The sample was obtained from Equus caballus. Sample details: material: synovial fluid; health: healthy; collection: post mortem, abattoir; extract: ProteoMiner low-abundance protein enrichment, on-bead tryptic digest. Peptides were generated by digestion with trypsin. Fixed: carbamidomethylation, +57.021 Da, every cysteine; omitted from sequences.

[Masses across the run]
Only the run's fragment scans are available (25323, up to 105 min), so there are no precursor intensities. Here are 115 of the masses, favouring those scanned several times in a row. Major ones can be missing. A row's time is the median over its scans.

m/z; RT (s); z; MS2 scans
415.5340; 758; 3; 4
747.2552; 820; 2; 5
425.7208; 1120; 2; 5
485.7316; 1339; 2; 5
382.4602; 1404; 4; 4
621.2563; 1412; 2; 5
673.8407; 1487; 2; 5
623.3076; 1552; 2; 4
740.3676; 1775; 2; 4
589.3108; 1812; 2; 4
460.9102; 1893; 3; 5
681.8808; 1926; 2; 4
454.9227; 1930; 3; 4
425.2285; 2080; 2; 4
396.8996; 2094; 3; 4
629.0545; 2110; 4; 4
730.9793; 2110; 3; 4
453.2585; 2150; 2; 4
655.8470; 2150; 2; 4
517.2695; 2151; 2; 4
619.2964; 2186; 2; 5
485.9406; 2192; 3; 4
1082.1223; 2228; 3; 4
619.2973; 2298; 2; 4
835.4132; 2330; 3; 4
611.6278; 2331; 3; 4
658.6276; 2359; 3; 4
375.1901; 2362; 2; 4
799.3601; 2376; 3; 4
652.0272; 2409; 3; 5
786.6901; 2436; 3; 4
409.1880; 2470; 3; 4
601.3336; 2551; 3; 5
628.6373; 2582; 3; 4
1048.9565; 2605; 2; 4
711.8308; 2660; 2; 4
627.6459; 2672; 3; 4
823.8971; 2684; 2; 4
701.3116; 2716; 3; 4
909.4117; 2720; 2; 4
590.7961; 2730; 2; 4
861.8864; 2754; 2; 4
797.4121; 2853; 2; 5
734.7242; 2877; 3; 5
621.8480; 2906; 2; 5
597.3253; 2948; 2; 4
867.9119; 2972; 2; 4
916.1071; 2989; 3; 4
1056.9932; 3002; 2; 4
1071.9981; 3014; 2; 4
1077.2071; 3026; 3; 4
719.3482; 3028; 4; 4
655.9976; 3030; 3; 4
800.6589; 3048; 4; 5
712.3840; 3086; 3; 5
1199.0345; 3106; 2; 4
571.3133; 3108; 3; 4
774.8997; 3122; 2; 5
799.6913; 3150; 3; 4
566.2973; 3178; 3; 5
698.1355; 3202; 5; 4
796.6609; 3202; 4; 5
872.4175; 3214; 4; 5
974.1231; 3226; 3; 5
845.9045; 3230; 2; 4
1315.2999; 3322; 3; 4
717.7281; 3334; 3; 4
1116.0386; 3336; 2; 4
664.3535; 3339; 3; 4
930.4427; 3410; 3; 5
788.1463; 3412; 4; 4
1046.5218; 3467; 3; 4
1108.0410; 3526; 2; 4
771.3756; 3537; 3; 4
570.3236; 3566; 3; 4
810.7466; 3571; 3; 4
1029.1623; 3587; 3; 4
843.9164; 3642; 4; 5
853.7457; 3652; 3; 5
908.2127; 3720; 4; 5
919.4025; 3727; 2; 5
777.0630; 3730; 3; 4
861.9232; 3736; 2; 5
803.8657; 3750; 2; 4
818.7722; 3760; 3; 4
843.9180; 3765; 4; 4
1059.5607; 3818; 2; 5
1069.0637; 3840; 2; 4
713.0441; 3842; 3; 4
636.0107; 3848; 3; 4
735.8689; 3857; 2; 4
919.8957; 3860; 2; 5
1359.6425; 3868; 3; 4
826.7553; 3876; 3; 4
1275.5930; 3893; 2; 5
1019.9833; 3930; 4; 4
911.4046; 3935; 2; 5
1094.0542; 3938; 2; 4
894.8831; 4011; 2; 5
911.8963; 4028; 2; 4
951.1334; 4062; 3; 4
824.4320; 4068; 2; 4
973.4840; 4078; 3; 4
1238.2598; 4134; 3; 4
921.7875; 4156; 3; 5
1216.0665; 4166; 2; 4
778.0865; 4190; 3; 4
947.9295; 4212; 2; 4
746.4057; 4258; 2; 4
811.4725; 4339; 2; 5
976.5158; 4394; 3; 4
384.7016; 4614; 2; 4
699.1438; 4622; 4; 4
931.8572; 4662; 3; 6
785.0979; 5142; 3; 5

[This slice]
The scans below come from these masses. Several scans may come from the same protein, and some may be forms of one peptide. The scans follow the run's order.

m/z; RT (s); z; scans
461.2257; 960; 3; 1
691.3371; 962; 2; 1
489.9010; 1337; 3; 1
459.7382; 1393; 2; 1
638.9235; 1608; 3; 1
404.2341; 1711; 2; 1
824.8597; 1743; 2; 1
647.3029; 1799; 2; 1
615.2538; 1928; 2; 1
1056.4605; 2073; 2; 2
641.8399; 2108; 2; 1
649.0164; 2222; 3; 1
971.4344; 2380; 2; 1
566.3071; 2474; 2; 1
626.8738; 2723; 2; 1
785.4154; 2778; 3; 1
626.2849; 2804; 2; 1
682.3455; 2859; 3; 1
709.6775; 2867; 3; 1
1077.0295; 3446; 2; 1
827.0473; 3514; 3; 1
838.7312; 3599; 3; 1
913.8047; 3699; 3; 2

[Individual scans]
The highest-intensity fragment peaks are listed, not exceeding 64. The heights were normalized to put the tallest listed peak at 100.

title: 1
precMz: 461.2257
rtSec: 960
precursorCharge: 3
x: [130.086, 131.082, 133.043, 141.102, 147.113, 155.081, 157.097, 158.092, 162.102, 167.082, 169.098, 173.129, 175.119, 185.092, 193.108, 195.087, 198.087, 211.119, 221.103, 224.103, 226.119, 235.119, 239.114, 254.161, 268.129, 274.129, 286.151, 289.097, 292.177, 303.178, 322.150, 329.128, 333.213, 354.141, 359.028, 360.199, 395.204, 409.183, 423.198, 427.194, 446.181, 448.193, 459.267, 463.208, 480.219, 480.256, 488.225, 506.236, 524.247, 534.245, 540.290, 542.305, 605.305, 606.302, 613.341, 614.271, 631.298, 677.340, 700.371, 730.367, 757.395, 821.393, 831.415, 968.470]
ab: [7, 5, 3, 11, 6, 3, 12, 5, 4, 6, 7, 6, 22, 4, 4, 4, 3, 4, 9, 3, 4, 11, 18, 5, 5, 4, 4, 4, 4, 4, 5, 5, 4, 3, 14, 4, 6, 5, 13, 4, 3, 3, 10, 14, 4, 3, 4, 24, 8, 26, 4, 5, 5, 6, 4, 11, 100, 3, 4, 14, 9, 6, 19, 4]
Annotation: 133.04 -> imm. C(cam) | 141.10 -> internal AP-CO | 157.10 -> internal PS-CO | 158.09 -> y1-NH3 | 167.08 -> internal PS-H2O | 169.10 -> internal AP | 175.12 -> y1 | 185.09 -> internal PS | 211.12 -> internal TH-CO | 221.10 -> internal TH-H2O | 226.12 -> b3 | 239.11 -> internal TH | 286.15 -> y2-NH3 | 289.10 -> internal CQ | 303.18 -> y2 | 329.13 -> internal PAC | 423.20 -> internal PSTH | 427.19 -> internal STHT | 446.18 -> y3-NH3 | 463.21 -> y3 | 524.25 -> internal PSTHT | 534.25 -> y4 | 614.27 -> y5-NH3 | 631.30 -> y5 | 730.37 -> y6 | 831.42 -> y7 | 968.47 -> y8
Ranked matches:
  GAPSTHTVPACQR (99%)

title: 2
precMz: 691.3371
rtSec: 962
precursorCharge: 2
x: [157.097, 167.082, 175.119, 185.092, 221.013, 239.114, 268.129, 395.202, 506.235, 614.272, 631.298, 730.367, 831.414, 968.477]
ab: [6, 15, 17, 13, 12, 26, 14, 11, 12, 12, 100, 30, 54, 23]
Same neutral mass as scan 1, in a different charge state and at about the same time. The peaks in common include scan 1's y1, y5, y6, y7 and y8.
Annotation: 157.10 -> internal PS-CO | 167.08 -> internal PS-H2O | 175.12 -> y1 | 185.09 -> internal PS | 239.11 -> internal TH | 614.27 -> y5-NH3 | 631.30 -> y5 | 730.37 -> y6 | 831.41 -> y7 | 968.48 -> y8
Ranked matches:
  GAPSTHTVPACQR (90%)

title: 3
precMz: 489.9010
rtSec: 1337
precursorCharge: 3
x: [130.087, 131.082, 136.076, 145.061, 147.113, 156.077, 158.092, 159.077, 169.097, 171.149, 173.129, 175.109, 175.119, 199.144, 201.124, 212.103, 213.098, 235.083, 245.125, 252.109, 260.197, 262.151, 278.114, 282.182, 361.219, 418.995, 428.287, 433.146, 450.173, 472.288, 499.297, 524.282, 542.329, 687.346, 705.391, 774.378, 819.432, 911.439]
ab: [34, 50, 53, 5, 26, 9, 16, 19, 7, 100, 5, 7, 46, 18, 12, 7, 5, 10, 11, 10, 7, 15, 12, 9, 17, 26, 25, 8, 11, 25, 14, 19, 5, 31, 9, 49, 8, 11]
Annotation: 136.08 -> imm. Y | 158.09 -> y1-NH3 | 171.15 -> a2 | 175.12 -> y1 | 199.14 -> b2 | 245.13 -> y2-NH3 | 252.11 -> internal NH | 262.15 -> y2 | 361.22 -> y3 | 524.28 -> y4 | 687.35 -> y5 | 774.38 -> y6 | 911.44 -> y7
Ranked matches:
  VVEDNHSYYVSR (99%)

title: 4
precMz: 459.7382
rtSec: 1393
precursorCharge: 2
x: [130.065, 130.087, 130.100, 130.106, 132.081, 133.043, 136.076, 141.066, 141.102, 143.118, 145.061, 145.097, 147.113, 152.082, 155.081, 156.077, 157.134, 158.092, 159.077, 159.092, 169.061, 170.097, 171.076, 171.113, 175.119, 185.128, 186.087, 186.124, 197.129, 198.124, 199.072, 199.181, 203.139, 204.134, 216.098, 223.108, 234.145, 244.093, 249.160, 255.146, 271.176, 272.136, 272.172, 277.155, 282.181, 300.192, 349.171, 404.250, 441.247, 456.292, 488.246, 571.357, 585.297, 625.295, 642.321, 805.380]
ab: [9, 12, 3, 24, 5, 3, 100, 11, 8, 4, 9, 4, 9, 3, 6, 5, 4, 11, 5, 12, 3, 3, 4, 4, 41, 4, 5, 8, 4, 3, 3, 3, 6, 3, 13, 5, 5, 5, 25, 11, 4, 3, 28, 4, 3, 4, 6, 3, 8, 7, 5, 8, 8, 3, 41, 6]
Annotation: 136.08 -> imm. Y | 155.08 -> internal GP | 158.09 -> y1-NH3 | 175.12 -> y1 | 249.16 -> a2 | 255.15 -> y2-NH3 | 272.17 -> y2 | 277.16 -> b2 | 488.25 -> y4 | 585.30 -> y5 | 625.30 -> y6-NH3 | 642.32 -> y6 | 805.38 -> y7
Ranked matches:
  LYGPSEPR (99%)

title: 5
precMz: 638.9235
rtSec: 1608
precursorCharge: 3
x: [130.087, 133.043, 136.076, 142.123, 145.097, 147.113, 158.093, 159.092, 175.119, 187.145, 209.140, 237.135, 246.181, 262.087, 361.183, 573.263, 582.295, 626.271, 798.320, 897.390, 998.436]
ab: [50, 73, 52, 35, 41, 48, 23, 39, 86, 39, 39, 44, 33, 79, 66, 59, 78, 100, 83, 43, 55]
Annotation: 133.04 -> imm. C(cam) | 158.09 -> y1-NH3 | 175.12 -> y1 | 262.09 -> b2 | 626.27 -> y5 | 798.32 -> y7 | 897.39 -> y8 | 998.44 -> y9
Ranked matches:
  TCTCDAAHTVGDGFSCR (90%)

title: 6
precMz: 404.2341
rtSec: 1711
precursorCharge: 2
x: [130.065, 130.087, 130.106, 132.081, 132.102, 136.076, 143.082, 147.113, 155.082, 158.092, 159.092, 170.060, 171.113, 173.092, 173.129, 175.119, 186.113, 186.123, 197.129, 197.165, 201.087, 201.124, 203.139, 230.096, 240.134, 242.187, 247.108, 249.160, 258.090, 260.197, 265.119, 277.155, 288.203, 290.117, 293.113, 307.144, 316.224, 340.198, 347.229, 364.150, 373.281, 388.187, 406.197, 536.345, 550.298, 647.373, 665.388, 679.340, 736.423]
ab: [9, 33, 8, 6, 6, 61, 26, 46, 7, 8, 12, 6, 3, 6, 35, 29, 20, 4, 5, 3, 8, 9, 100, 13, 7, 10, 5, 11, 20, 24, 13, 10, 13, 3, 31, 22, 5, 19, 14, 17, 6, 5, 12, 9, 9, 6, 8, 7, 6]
Annotation: 130.09 -> y1-NH3 | 136.08 -> imm. Y | 143.08 -> b2 | 147.11 -> y1 | 242.19 -> y2-H2O | 260.20 -> y2 | 364.15 -> internal AEY | 373.28 -> y3 | 388.19 -> internal EYL-H2O | 406.20 -> internal EYL | 536.35 -> y4 | 647.37 -> y5-H2O | 665.39 -> y5 | 736.42 -> y6
Ranked matches:
  AAEYLIK (99%)

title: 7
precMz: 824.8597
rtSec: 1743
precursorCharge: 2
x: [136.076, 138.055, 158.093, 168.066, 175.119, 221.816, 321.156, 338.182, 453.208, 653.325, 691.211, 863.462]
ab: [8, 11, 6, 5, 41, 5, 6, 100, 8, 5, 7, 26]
Annotation: 136.08 -> imm. Y | 158.09 -> y1-NH3 | 175.12 -> y1 | 321.16 -> y2-NH3 | 338.18 -> b3
Ranked matches:
  ISHAGEYTCEYYR (60%)

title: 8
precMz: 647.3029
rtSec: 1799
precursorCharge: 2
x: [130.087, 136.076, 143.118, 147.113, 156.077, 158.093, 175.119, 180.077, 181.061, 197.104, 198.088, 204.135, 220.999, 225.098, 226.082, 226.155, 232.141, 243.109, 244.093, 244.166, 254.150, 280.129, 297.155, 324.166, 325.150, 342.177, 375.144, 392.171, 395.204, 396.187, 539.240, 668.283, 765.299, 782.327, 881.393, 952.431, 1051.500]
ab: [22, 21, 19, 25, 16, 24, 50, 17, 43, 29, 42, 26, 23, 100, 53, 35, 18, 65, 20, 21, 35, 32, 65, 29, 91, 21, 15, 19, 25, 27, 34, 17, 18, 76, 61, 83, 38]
Annotation: 158.09 -> y1-NH3 | 175.12 -> y1 | 225.10 -> b2-H2O | 226.08 -> b2-NH3 | 232.14 -> y2 | 243.11 -> b2 | 244.09 -> internal NE | 324.17 -> b3-H2O | 325.15 -> b3-NH3 | 342.18 -> b3 | 375.14 -> y3-NH3 | 392.17 -> y3 | 395.20 -> b4-H2O | 396.19 -> b4-NH3 | 539.24 -> y4 | 668.28 -> y5 | 765.30 -> y6-NH3 | 782.33 -> y6 | 881.39 -> y7 | 952.43 -> y8 | 1051.50 -> y9
Ranked matches:
  QNVAVNEFCGR (99%)

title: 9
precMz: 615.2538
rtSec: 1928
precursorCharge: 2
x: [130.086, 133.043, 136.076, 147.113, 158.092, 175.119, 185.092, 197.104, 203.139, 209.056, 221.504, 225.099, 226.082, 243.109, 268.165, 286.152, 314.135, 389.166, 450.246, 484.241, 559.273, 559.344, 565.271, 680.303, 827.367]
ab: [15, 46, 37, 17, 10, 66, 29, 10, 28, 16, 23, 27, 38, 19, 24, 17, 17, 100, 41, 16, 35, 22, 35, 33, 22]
Annotation: 133.04 -> imm. C(cam) | 158.09 -> y1-NH3 | 175.12 -> y1 | 225.10 -> b2-H2O | 226.08 -> b2-NH3 | 243.11 -> b2 | 286.15 -> y2-NH3 | 450.25 -> y3 | 565.27 -> y4 | 680.30 -> y5 | 827.37 -> y6
Ranked matches:
  QNCFDDFQR (99%)

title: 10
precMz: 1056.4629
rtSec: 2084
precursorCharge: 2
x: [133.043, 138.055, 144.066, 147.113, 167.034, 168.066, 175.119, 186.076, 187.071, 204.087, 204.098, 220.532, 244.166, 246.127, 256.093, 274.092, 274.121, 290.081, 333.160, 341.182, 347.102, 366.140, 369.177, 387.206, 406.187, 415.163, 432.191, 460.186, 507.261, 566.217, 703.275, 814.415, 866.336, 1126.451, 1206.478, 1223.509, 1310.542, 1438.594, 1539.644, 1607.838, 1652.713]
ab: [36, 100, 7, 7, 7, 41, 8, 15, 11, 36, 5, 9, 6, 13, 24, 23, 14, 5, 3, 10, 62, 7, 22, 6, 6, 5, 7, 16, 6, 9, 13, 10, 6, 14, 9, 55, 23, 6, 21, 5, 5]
Annotation: 133.04 -> imm. C(cam) | 175.12 -> y1 | 187.07 -> b2 | 347.10 -> b3 | 387.21 -> internal CLI | 406.19 -> y3 | 432.19 -> a4 | 460.19 -> b4 | 566.22 -> y4 | 703.28 -> y5 | 866.34 -> y6 | 1126.45 -> y8 | 1206.48 -> y9-NH3 | 1223.51 -> y9 | 1310.54 -> y10 | 1438.59 -> y11 | 1539.64 -> y12 | 1652.71 -> y13
Ranked matches:
  GECLITQSPPYYHCACR (99%)

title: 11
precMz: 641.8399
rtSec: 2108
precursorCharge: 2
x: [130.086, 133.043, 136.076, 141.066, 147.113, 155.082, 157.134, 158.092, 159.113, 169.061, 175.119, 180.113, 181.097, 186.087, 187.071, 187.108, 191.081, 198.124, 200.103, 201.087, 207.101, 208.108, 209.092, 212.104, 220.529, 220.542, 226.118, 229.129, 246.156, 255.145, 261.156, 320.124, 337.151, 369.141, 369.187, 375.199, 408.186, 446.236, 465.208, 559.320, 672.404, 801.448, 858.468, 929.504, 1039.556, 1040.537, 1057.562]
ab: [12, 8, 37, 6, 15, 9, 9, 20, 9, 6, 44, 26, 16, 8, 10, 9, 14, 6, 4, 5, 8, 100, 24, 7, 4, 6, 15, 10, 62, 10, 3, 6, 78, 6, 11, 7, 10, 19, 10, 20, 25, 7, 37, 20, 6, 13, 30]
Annotation: 158.09 -> y1-NH3 | 169.06 -> internal GE-H2O | 175.12 -> y1 | 187.07 -> internal GE | 198.12 -> a2 | 200.10 -> internal QA | 201.09 -> internal AE | 208.11 -> b2-H2O | 209.09 -> b2-NH3 | 226.12 -> b2 | 229.13 -> y2-NH3 | 246.16 -> y2 | 337.15 -> b3-NH3 | 375.20 -> y3 | 408.19 -> b4-NH3 | 446.24 -> y4 | 465.21 -> b5-NH3 | 559.32 -> y5 | 672.40 -> y6 | 801.45 -> y7 | 858.47 -> y8 | 929.50 -> y9 | 1039.56 -> y10-H2O | 1040.54 -> y10-NH3 | 1057.56 -> y10
Ranked matches:
  QPQAGELLAEAR (99%)

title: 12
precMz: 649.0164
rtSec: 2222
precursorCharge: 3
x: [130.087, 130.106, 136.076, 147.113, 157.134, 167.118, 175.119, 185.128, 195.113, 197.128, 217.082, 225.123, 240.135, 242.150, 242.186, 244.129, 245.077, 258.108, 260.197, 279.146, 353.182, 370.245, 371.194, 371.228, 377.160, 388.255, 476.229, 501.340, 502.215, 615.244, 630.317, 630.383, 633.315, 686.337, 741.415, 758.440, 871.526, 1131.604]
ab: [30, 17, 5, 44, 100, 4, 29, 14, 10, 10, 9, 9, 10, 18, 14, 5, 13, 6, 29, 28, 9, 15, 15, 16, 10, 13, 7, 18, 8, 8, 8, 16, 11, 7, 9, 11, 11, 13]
Annotation: 130.09 -> y1-NH3 | 147.11 -> y1 | 157.13 -> a2 | 167.12 -> b2-H2O | 185.13 -> b2 | 217.08 -> internal DE-CO | 242.15 -> internal LQ | 242.19 -> y2-H2O | 244.13 -> internal KD | 245.08 -> internal DE | 258.11 -> internal QE | 260.20 -> y2 | 353.18 -> internal ELQ-H2O | 370.25 -> y3-H2O | 371.19 -> internal ELQ | 371.23 -> y3-NH3 | 388.26 -> y3 | 501.34 -> y4 | 502.22 -> internal KDEE | 630.38 -> y5 | 686.34 -> b6 | 741.42 -> y6-NH3 | 758.44 -> y6 | 871.53 -> y7 | 1131.60 -> y9
Ranked matches:
  ALKDEEKMELQEIQLK (99%)

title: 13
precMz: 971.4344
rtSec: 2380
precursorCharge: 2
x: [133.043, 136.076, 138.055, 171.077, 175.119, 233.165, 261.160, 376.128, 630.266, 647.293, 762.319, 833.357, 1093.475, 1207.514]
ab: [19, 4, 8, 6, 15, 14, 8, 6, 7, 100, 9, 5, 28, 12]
Annotation: 133.04 -> imm. C(cam) | 136.08 -> imm. Y | 175.12 -> y1 | 233.17 -> a2 | 261.16 -> b2 | 376.13 -> internal NTC | 630.27 -> y5-NH3 | 647.29 -> y5 | 762.32 -> y6 | 833.36 -> y7 | 1093.48 -> y9 | 1207.51 -> y10
Ranked matches:
  FLCTGGVNPYADPNTCR (90%)

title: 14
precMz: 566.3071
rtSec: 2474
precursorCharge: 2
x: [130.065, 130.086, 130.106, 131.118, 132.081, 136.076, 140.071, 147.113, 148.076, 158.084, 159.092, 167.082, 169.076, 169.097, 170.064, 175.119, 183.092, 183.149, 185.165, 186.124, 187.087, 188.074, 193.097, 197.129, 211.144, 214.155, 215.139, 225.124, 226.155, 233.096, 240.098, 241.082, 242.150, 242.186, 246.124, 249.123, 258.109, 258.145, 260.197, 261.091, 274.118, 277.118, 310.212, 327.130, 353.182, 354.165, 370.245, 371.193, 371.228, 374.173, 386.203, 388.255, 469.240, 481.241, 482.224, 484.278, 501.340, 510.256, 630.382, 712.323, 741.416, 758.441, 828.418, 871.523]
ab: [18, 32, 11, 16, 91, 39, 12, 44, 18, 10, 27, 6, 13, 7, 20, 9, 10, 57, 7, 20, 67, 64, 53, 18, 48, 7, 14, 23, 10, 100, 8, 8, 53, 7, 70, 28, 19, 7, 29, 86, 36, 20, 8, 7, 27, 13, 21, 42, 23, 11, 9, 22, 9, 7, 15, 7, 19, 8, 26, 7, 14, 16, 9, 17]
Annotation: 130.09 -> y1-NH3 | 147.11 -> y1 | 233.10 -> a2 | 242.19 -> y2-H2O | 260.20 -> y2 | 261.09 -> b2 | 353.18 -> internal ELQ-H2O | 370.25 -> y3-H2O | 371.19 -> internal ELQ | 371.23 -> y3-NH3 | 374.17 -> b3 | 388.26 -> y3 | 484.28 -> internal LQEI | 501.34 -> y4 | 630.38 -> y5 | 741.42 -> y6-NH3 | 758.44 -> y6 | 871.52 -> y7
Ranked matches:
  MELQEIQLK (50%)
  MEIQEIQLK (50%)
The I/L forms fit the peaks equally well.

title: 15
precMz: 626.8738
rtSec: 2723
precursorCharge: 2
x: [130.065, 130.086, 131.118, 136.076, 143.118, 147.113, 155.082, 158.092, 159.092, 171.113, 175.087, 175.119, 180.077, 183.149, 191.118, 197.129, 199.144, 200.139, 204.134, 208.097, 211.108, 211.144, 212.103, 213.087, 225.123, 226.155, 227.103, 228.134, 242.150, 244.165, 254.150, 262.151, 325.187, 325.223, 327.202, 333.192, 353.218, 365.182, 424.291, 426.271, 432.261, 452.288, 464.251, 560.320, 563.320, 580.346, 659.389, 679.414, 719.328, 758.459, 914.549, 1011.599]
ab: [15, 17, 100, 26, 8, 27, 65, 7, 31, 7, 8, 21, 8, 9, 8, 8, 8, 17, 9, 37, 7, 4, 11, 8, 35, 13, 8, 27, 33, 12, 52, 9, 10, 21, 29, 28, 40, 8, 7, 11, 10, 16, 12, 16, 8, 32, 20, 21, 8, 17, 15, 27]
Annotation: 130.09 -> y1-NH3 | 147.11 -> y1 | 159.09 -> imm. W | 225.12 -> b2-NH3 | 242.15 -> b2 | 254.15 -> internal PGV | 327.20 -> internal VVQ | 333.19 -> y2 | 353.22 -> internal PGVV | 426.27 -> internal VVVQ | 432.26 -> y3 | 452.29 -> internal PGVVV | 560.32 -> y4 | 580.35 -> internal PGVVVQ | 659.39 -> y5 | 758.46 -> y6 | 914.55 -> y8 | 1011.60 -> y9
Ranked matches:
  LQPGVVVQVWK (99%)

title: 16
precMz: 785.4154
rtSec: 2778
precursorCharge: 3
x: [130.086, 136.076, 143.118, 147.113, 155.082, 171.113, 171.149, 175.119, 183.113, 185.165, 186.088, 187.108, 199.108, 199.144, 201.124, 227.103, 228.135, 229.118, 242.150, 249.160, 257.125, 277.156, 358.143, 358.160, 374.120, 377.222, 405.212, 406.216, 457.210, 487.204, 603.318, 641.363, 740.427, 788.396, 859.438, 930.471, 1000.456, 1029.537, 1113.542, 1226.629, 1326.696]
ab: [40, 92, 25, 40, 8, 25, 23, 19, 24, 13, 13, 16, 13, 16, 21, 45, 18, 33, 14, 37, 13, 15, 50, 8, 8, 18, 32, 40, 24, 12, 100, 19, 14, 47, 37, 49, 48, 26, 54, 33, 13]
Annotation: 130.09 -> y1-NH3 | 143.12 -> internal VA-CO | 147.11 -> y1 | 171.11 -> internal VA | 171.15 -> internal VV-CO | 186.09 -> internal GQ | 199.11 -> internal PE-CO | 199.14 -> internal VV | 201.12 -> a2 | 227.10 -> internal PE | 229.12 -> b2 | 242.15 -> internal VAA | 257.13 -> internal AGQ | 358.14 -> internal PEM | 358.16 -> b3 | 374.12 -> internal DEE | 377.22 -> y3 | 457.21 -> internal PEMV | 487.20 -> b4 | 603.32 -> y5 | 788.40 -> y7 | 859.44 -> y8 | 930.47 -> y9 | 1000.46 -> b9 | 1029.54 -> y10 | 1113.54 -> b10 | 1226.63 -> b11
Ranked matches:
  LDEEVNKGDILVVAAGQPEMVK (99%)

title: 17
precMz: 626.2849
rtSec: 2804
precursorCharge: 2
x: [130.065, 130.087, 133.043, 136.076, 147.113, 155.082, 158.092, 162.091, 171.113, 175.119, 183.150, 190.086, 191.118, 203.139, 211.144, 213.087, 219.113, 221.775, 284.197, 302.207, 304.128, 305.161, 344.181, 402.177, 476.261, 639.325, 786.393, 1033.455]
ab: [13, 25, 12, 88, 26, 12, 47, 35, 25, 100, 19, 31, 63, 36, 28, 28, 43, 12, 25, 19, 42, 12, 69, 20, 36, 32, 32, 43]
Annotation: 133.04 -> imm. C(cam) | 136.08 -> imm. Y | 155.08 -> internal GP | 158.09 -> y1-NH3 | 175.12 -> y1 | 191.12 -> a2 | 219.11 -> b2 | 305.16 -> y2-NH3 | 476.26 -> y4 | 639.33 -> y5 | 786.39 -> y6 | 1033.46 -> y8
Ranked matches:
  FASCFYGPFR (99%)

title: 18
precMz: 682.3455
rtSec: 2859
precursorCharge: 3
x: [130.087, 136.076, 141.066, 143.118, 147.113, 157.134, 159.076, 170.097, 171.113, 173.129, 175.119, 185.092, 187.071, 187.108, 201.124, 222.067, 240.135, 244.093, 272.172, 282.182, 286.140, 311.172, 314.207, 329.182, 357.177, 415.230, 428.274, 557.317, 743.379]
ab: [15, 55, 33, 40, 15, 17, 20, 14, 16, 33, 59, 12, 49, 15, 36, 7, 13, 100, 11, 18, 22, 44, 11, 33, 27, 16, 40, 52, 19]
Annotation: 143.12 -> internal GL-CO | 159.08 -> a2 | 171.11 -> internal GL | 173.13 -> internal SL-CO | 175.12 -> y1 | 187.07 -> b2 | 187.11 -> internal VS | 201.12 -> internal SL | 244.09 -> b3 | 286.14 -> internal DGL | 314.21 -> internal SLL | 329.18 -> a4 | 357.18 -> b4 | 428.27 -> y3 | 557.32 -> y4 | 743.38 -> y6
Ranked matches:
  ADGLVSLLTTSEDADEPRR (90%)

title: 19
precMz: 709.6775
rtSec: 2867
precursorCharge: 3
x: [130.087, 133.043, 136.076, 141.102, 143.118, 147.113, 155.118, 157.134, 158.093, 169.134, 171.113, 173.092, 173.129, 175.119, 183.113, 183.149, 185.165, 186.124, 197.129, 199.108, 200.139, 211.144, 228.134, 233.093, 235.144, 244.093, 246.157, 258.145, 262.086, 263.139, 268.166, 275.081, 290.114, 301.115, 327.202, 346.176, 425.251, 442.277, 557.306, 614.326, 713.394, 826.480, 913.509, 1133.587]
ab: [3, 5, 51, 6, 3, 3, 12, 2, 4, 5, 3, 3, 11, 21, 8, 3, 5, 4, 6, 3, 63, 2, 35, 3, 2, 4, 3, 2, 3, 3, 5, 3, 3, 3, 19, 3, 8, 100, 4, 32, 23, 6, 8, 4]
Annotation: 133.04 -> imm. C(cam) | 136.08 -> imm. Y | 143.12 -> internal VA-CO | 158.09 -> y1-NH3 | 169.13 -> internal PV-CO | 171.11 -> internal VA | 175.12 -> y1 | 197.13 -> internal PV | 200.14 -> a2 | 228.13 -> b2 | 235.14 -> internal VY-CO | 244.09 -> internal NE | 246.16 -> y2 | 262.09 -> internal TC | 263.14 -> internal VY | 268.17 -> internal PVA | 275.08 -> internal CN | 301.12 -> internal NEG | 327.20 -> b3 | 425.25 -> y4-NH3 | 442.28 -> y4 | 557.31 -> y5 | 614.33 -> y6 | 713.39 -> y7 | 826.48 -> y8 | 913.51 -> y9 | 1133.59 -> y11
Ranked matches:
  NIVYTCNEGYSLVGDPVAR (99%)

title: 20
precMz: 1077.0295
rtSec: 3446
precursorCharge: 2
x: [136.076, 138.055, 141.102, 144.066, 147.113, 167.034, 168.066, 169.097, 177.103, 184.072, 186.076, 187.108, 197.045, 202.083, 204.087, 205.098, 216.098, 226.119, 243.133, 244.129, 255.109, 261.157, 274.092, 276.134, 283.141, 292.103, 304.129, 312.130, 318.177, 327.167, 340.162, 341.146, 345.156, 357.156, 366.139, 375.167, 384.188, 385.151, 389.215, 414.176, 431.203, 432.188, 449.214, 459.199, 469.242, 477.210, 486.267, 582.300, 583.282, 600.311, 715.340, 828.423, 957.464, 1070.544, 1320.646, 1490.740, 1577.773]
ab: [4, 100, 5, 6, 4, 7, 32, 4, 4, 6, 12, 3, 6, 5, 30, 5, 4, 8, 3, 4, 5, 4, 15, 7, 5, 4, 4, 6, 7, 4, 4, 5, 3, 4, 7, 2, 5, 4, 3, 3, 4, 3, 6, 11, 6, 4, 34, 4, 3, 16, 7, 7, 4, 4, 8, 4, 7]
Annotation: 136.08 -> imm. Y | 147.11 -> y1 | 184.07 -> b3-H2O | 202.08 -> b3 | 216.10 -> internal GSA | 226.12 -> internal PAG | 244.13 -> y2-NH3 | 255.11 -> b4-H2O | 261.16 -> y2 | 276.13 -> internal AGF | 283.14 -> internal NPA | 312.13 -> b5-H2O | 318.18 -> y3 | 340.16 -> internal NPAG | 389.22 -> y4 | 449.21 -> a6 | 459.20 -> b6-H2O | 469.24 -> y5-NH3 | 477.21 -> b6 | 486.27 -> y5 | 583.28 -> y6-NH3 | 600.31 -> y6 | 715.34 -> y7 | 828.42 -> y8 | 957.46 -> y9 | 1070.54 -> y10 | 1320.65 -> y12 | 1490.74 -> y14 | 1577.77 -> y15
Ranked matches:
  GGSAGFVSGLSYLELDNPAGNK (99%)

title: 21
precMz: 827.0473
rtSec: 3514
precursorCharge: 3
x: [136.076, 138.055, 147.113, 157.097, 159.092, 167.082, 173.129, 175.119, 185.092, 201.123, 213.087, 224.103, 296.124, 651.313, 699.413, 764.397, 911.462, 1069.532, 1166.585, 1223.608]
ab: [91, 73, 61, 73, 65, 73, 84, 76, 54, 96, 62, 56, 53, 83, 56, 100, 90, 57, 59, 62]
Annotation: 147.11 -> y1 | 157.10 -> internal PS-CO | 167.08 -> internal PS-H2O | 173.13 -> a2 | 185.09 -> internal PS | 201.12 -> b2 | 651.31 -> y6 | 764.40 -> y7 | 911.46 -> y8 | 1069.53 -> y10 | 1166.59 -> y11 | 1223.61 -> y12
Ranked matches:
  VTFSCSGGMSLEGPSAFLCGSSLK (90%)

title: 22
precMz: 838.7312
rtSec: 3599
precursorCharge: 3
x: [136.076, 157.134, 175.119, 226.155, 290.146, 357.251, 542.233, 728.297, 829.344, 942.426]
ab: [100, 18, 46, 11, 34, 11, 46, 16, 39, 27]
Annotation: 136.08 -> imm. Y | 175.12 -> y1 | 290.15 -> y2 | 542.23 -> y4 | 728.30 -> y6 | 829.34 -> y7 | 942.43 -> y8
Ranked matches:
  LPDADDIQYPSMLLLTADHDDR (90%)

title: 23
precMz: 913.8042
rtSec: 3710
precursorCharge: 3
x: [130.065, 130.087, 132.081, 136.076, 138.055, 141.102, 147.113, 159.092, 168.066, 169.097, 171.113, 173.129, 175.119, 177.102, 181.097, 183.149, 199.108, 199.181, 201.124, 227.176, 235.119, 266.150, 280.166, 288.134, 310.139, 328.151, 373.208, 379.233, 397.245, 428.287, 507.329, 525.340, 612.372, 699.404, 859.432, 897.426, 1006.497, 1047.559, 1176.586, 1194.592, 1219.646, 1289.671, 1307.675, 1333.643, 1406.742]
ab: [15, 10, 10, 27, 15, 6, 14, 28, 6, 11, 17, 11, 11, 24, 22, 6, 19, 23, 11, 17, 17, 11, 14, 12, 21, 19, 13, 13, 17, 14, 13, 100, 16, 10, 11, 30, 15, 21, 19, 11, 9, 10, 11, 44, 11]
Annotation: 130.09 -> y1-NH3 | 141.10 -> internal PA-CO | 147.11 -> y1 | 169.10 -> internal PA | 171.11 -> internal PT-CO | 173.13 -> internal LS-CO | 181.10 -> internal PT-H2O | 199.11 -> internal PT | 199.18 -> a2 | 201.12 -> internal LS | 227.18 -> b2 | 235.12 -> internal PH | 266.15 -> internal PPA | 310.14 -> internal PTE-H2O | 328.15 -> internal PTE | 379.23 -> internal PPAL | 397.25 -> internal SLVP | 428.29 -> y4 | 525.34 -> y5 | 612.37 -> y6 | 699.40 -> y7 | 859.43 -> y8 | 897.43 -> b7 | 1006.50 -> y9 | 1176.59 -> b10-H2O | 1194.59 -> b10 | 1289.67 -> b11-H2O | 1307.68 -> b11 | 1333.64 -> y12 | 1406.74 -> b12
Ranked matches:
  LLEPHCFPLSLVPTEFCSSPPALK (99%)

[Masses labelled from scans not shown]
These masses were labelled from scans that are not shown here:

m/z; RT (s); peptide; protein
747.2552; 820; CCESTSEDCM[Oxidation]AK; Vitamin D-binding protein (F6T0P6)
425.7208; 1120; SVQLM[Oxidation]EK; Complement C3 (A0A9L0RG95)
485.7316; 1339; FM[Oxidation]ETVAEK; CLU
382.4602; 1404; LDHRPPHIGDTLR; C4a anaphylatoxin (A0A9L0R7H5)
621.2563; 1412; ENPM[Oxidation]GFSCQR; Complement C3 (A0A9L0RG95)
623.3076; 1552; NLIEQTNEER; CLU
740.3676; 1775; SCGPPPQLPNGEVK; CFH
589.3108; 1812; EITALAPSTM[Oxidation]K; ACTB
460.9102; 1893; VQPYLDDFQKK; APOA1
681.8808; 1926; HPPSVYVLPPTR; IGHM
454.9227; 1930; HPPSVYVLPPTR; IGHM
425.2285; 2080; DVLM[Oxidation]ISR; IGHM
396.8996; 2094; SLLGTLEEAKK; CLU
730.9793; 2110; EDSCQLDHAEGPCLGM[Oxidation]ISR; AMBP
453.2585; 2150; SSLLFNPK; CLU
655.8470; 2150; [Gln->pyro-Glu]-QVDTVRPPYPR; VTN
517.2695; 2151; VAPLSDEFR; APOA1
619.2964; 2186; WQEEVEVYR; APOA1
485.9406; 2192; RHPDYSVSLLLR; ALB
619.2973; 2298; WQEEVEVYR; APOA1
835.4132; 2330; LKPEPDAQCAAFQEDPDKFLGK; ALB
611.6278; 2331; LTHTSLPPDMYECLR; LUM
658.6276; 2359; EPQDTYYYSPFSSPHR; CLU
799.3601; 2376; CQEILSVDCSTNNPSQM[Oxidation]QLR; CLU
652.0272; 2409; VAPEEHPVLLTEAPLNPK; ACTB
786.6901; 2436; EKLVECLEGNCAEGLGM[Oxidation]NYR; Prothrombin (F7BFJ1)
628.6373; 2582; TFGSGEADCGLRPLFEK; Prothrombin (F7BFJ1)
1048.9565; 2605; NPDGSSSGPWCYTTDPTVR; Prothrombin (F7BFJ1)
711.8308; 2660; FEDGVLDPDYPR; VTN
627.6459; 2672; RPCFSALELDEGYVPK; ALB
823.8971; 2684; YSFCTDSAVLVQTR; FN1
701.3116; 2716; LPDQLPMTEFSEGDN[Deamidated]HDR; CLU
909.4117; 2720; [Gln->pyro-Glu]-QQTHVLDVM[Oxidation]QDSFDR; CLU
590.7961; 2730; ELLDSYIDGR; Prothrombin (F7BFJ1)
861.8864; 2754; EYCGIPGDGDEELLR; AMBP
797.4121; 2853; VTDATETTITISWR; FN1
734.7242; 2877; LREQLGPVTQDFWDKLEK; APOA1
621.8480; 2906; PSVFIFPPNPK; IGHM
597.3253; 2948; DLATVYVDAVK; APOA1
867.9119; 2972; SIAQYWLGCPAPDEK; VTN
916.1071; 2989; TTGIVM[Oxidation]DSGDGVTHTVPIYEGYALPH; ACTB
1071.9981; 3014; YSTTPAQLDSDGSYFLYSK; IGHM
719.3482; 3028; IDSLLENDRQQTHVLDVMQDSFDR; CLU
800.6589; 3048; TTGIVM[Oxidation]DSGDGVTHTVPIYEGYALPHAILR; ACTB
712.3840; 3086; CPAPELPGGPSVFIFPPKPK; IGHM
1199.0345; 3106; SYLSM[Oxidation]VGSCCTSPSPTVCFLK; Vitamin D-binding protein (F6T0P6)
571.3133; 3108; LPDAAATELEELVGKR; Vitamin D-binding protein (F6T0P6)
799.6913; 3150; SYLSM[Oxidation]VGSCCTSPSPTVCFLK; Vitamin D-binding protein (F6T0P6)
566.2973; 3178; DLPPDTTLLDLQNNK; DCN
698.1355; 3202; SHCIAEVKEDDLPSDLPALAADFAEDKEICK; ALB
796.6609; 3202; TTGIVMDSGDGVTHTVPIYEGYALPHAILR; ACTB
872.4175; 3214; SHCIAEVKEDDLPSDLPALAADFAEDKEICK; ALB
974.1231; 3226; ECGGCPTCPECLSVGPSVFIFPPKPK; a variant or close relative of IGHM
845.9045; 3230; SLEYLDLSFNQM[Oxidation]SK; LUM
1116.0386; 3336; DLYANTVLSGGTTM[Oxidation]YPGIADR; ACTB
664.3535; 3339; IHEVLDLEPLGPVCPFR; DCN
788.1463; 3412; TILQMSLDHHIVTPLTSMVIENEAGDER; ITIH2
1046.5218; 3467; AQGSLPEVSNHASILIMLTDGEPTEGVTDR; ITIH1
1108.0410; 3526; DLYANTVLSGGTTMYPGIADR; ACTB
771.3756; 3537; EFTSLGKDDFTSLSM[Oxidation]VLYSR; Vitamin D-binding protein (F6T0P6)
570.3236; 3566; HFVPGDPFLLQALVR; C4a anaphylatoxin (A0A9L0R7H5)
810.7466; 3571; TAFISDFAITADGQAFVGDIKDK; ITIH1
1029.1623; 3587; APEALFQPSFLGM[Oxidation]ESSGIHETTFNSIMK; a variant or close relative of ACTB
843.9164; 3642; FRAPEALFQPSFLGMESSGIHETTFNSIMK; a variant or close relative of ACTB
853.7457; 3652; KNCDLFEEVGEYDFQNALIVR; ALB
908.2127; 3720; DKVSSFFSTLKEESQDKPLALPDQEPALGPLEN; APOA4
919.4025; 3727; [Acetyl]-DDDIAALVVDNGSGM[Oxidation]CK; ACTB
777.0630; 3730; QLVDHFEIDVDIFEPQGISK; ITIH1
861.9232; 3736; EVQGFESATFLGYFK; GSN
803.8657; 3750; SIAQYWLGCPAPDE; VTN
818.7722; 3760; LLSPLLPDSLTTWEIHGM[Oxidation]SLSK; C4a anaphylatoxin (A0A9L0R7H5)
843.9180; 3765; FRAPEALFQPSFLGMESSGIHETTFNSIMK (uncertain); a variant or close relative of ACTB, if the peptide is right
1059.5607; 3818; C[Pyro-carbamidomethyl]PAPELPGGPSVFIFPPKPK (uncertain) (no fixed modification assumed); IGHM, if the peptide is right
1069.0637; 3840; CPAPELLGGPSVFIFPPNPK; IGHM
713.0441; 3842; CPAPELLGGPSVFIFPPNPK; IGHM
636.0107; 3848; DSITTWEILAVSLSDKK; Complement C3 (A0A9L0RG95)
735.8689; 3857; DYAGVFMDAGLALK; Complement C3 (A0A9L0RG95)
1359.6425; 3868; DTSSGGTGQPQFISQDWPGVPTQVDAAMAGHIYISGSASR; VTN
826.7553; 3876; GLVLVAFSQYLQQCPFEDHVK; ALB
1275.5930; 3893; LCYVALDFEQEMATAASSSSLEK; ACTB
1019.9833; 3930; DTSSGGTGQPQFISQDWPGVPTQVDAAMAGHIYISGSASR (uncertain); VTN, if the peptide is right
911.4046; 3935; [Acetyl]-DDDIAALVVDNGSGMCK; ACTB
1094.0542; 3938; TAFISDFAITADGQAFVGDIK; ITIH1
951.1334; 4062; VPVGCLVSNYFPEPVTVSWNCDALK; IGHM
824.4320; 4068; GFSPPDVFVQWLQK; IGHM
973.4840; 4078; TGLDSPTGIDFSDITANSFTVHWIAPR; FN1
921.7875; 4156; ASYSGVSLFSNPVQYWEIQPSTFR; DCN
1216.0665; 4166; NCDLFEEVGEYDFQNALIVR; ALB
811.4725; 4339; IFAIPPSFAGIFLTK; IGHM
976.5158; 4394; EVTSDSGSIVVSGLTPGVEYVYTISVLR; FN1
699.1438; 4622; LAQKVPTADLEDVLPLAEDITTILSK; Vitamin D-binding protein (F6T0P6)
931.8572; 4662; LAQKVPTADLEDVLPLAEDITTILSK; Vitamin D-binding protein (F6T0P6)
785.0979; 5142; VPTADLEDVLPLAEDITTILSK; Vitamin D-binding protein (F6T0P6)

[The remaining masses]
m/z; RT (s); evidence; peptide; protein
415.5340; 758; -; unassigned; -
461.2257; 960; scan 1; GAPSTHTVPACQR; Complement component C7 (A0A9L0TLN0)
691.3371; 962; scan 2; GAPSTHTVPACQR; Complement component C7 (A0A9L0TLN0)
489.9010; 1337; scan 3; VVEDNHSYYVSR; PLXDC1
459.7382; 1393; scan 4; LYGPSEPR; PLXDC1
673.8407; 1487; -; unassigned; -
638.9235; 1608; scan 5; TCTCDAAHTVGDGFSCR; STAB1
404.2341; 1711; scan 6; AAEYLIK; PREP
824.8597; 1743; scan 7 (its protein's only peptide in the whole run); ISHAGEYTCEYYR (uncertain); Ig-like domain-containing protein (A0A9L0S9H7), if the peptide is right (rests on one peptide)
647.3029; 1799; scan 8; QNVAVNEFCGR; ZYX
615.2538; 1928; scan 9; QNCFDDFQR; PREP
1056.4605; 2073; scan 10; GECLITQSPPYYHCACR; HABP2
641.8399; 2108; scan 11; QPQAGELLAEAR; GALK1
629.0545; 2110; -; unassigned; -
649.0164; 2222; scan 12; ALKDEEKMELQEIQLK; TPM3
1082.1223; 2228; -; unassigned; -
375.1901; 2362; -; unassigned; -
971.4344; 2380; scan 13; FLCTGGVNPYADPNTCR; CFB
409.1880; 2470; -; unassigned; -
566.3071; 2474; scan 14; MELQEIQLK (I or L uncertain); TPM3
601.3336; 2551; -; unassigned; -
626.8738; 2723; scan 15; LQPGVVVQVWK; HEXB
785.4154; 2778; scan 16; LDEEVNKGDILVVAAGQPEMVK; MTHFD1
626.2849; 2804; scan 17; FASCFYGPFR; ALAD
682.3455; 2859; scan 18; ADGLVSLLTTSEDADEPRR; GALK1
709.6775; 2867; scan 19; NIVYTCNEGYSLVGDPVAR; Complement component C7 (A0A9L0TLN0)
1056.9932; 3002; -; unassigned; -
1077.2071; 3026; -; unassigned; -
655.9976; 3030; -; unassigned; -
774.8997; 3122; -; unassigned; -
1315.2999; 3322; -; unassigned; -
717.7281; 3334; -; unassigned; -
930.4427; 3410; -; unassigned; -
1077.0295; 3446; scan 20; GGSAGFVSGLSYLELDNPAGNK; Complement component C7 (A0A9L0TLN0)
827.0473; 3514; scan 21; VTFSCSGGMSLEGPSAFLCGSSLK; Complement component C7 (A0A9L0TLN0)
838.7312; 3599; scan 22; LPDADDIQYPSMLLLTADHDDR; PREP
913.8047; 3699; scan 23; LLEPHCFPLSLVPTEFCSSPPALK; Complement component C7 (A0A9L0TLN0)
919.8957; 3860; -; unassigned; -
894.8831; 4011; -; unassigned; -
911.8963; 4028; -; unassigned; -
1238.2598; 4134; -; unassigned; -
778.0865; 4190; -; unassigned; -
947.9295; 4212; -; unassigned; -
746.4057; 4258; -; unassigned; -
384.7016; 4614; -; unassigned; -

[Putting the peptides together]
- Scans 1, 2, 19, 20, 21 and 23: 5 peptides of Complement component C7 (C7, A0A9L0TLN0). These scans cover residues 592-613, 768-791, 807-825, 868-891 and 905-917 of its 1056 residues.
- Scans 3 and 4: 2 peptides of Plexin domain containing 1 (PLXDC1, A0A9L0RZB0). These scans cover residues 99-118 of its 515 residues.
- Scans 6, 9 and 22: 3 peptides of Prolyl endopeptidase (PREP, F6YNM7). These scans cover residues 517-532 and 615-636 of its 703 residues.
- Scans 11 and 18: 2 peptides of Galactokinase 1 (GALK1, F7DHW2). These scans cover residues 6-17 and 69-87 of its 455 residues.
- Scans 12 and 14: 2 peptides of Nucleoporin 210 like (TPM3, F6ZTR4). These scans cover residues 98-113 of its 284 residues.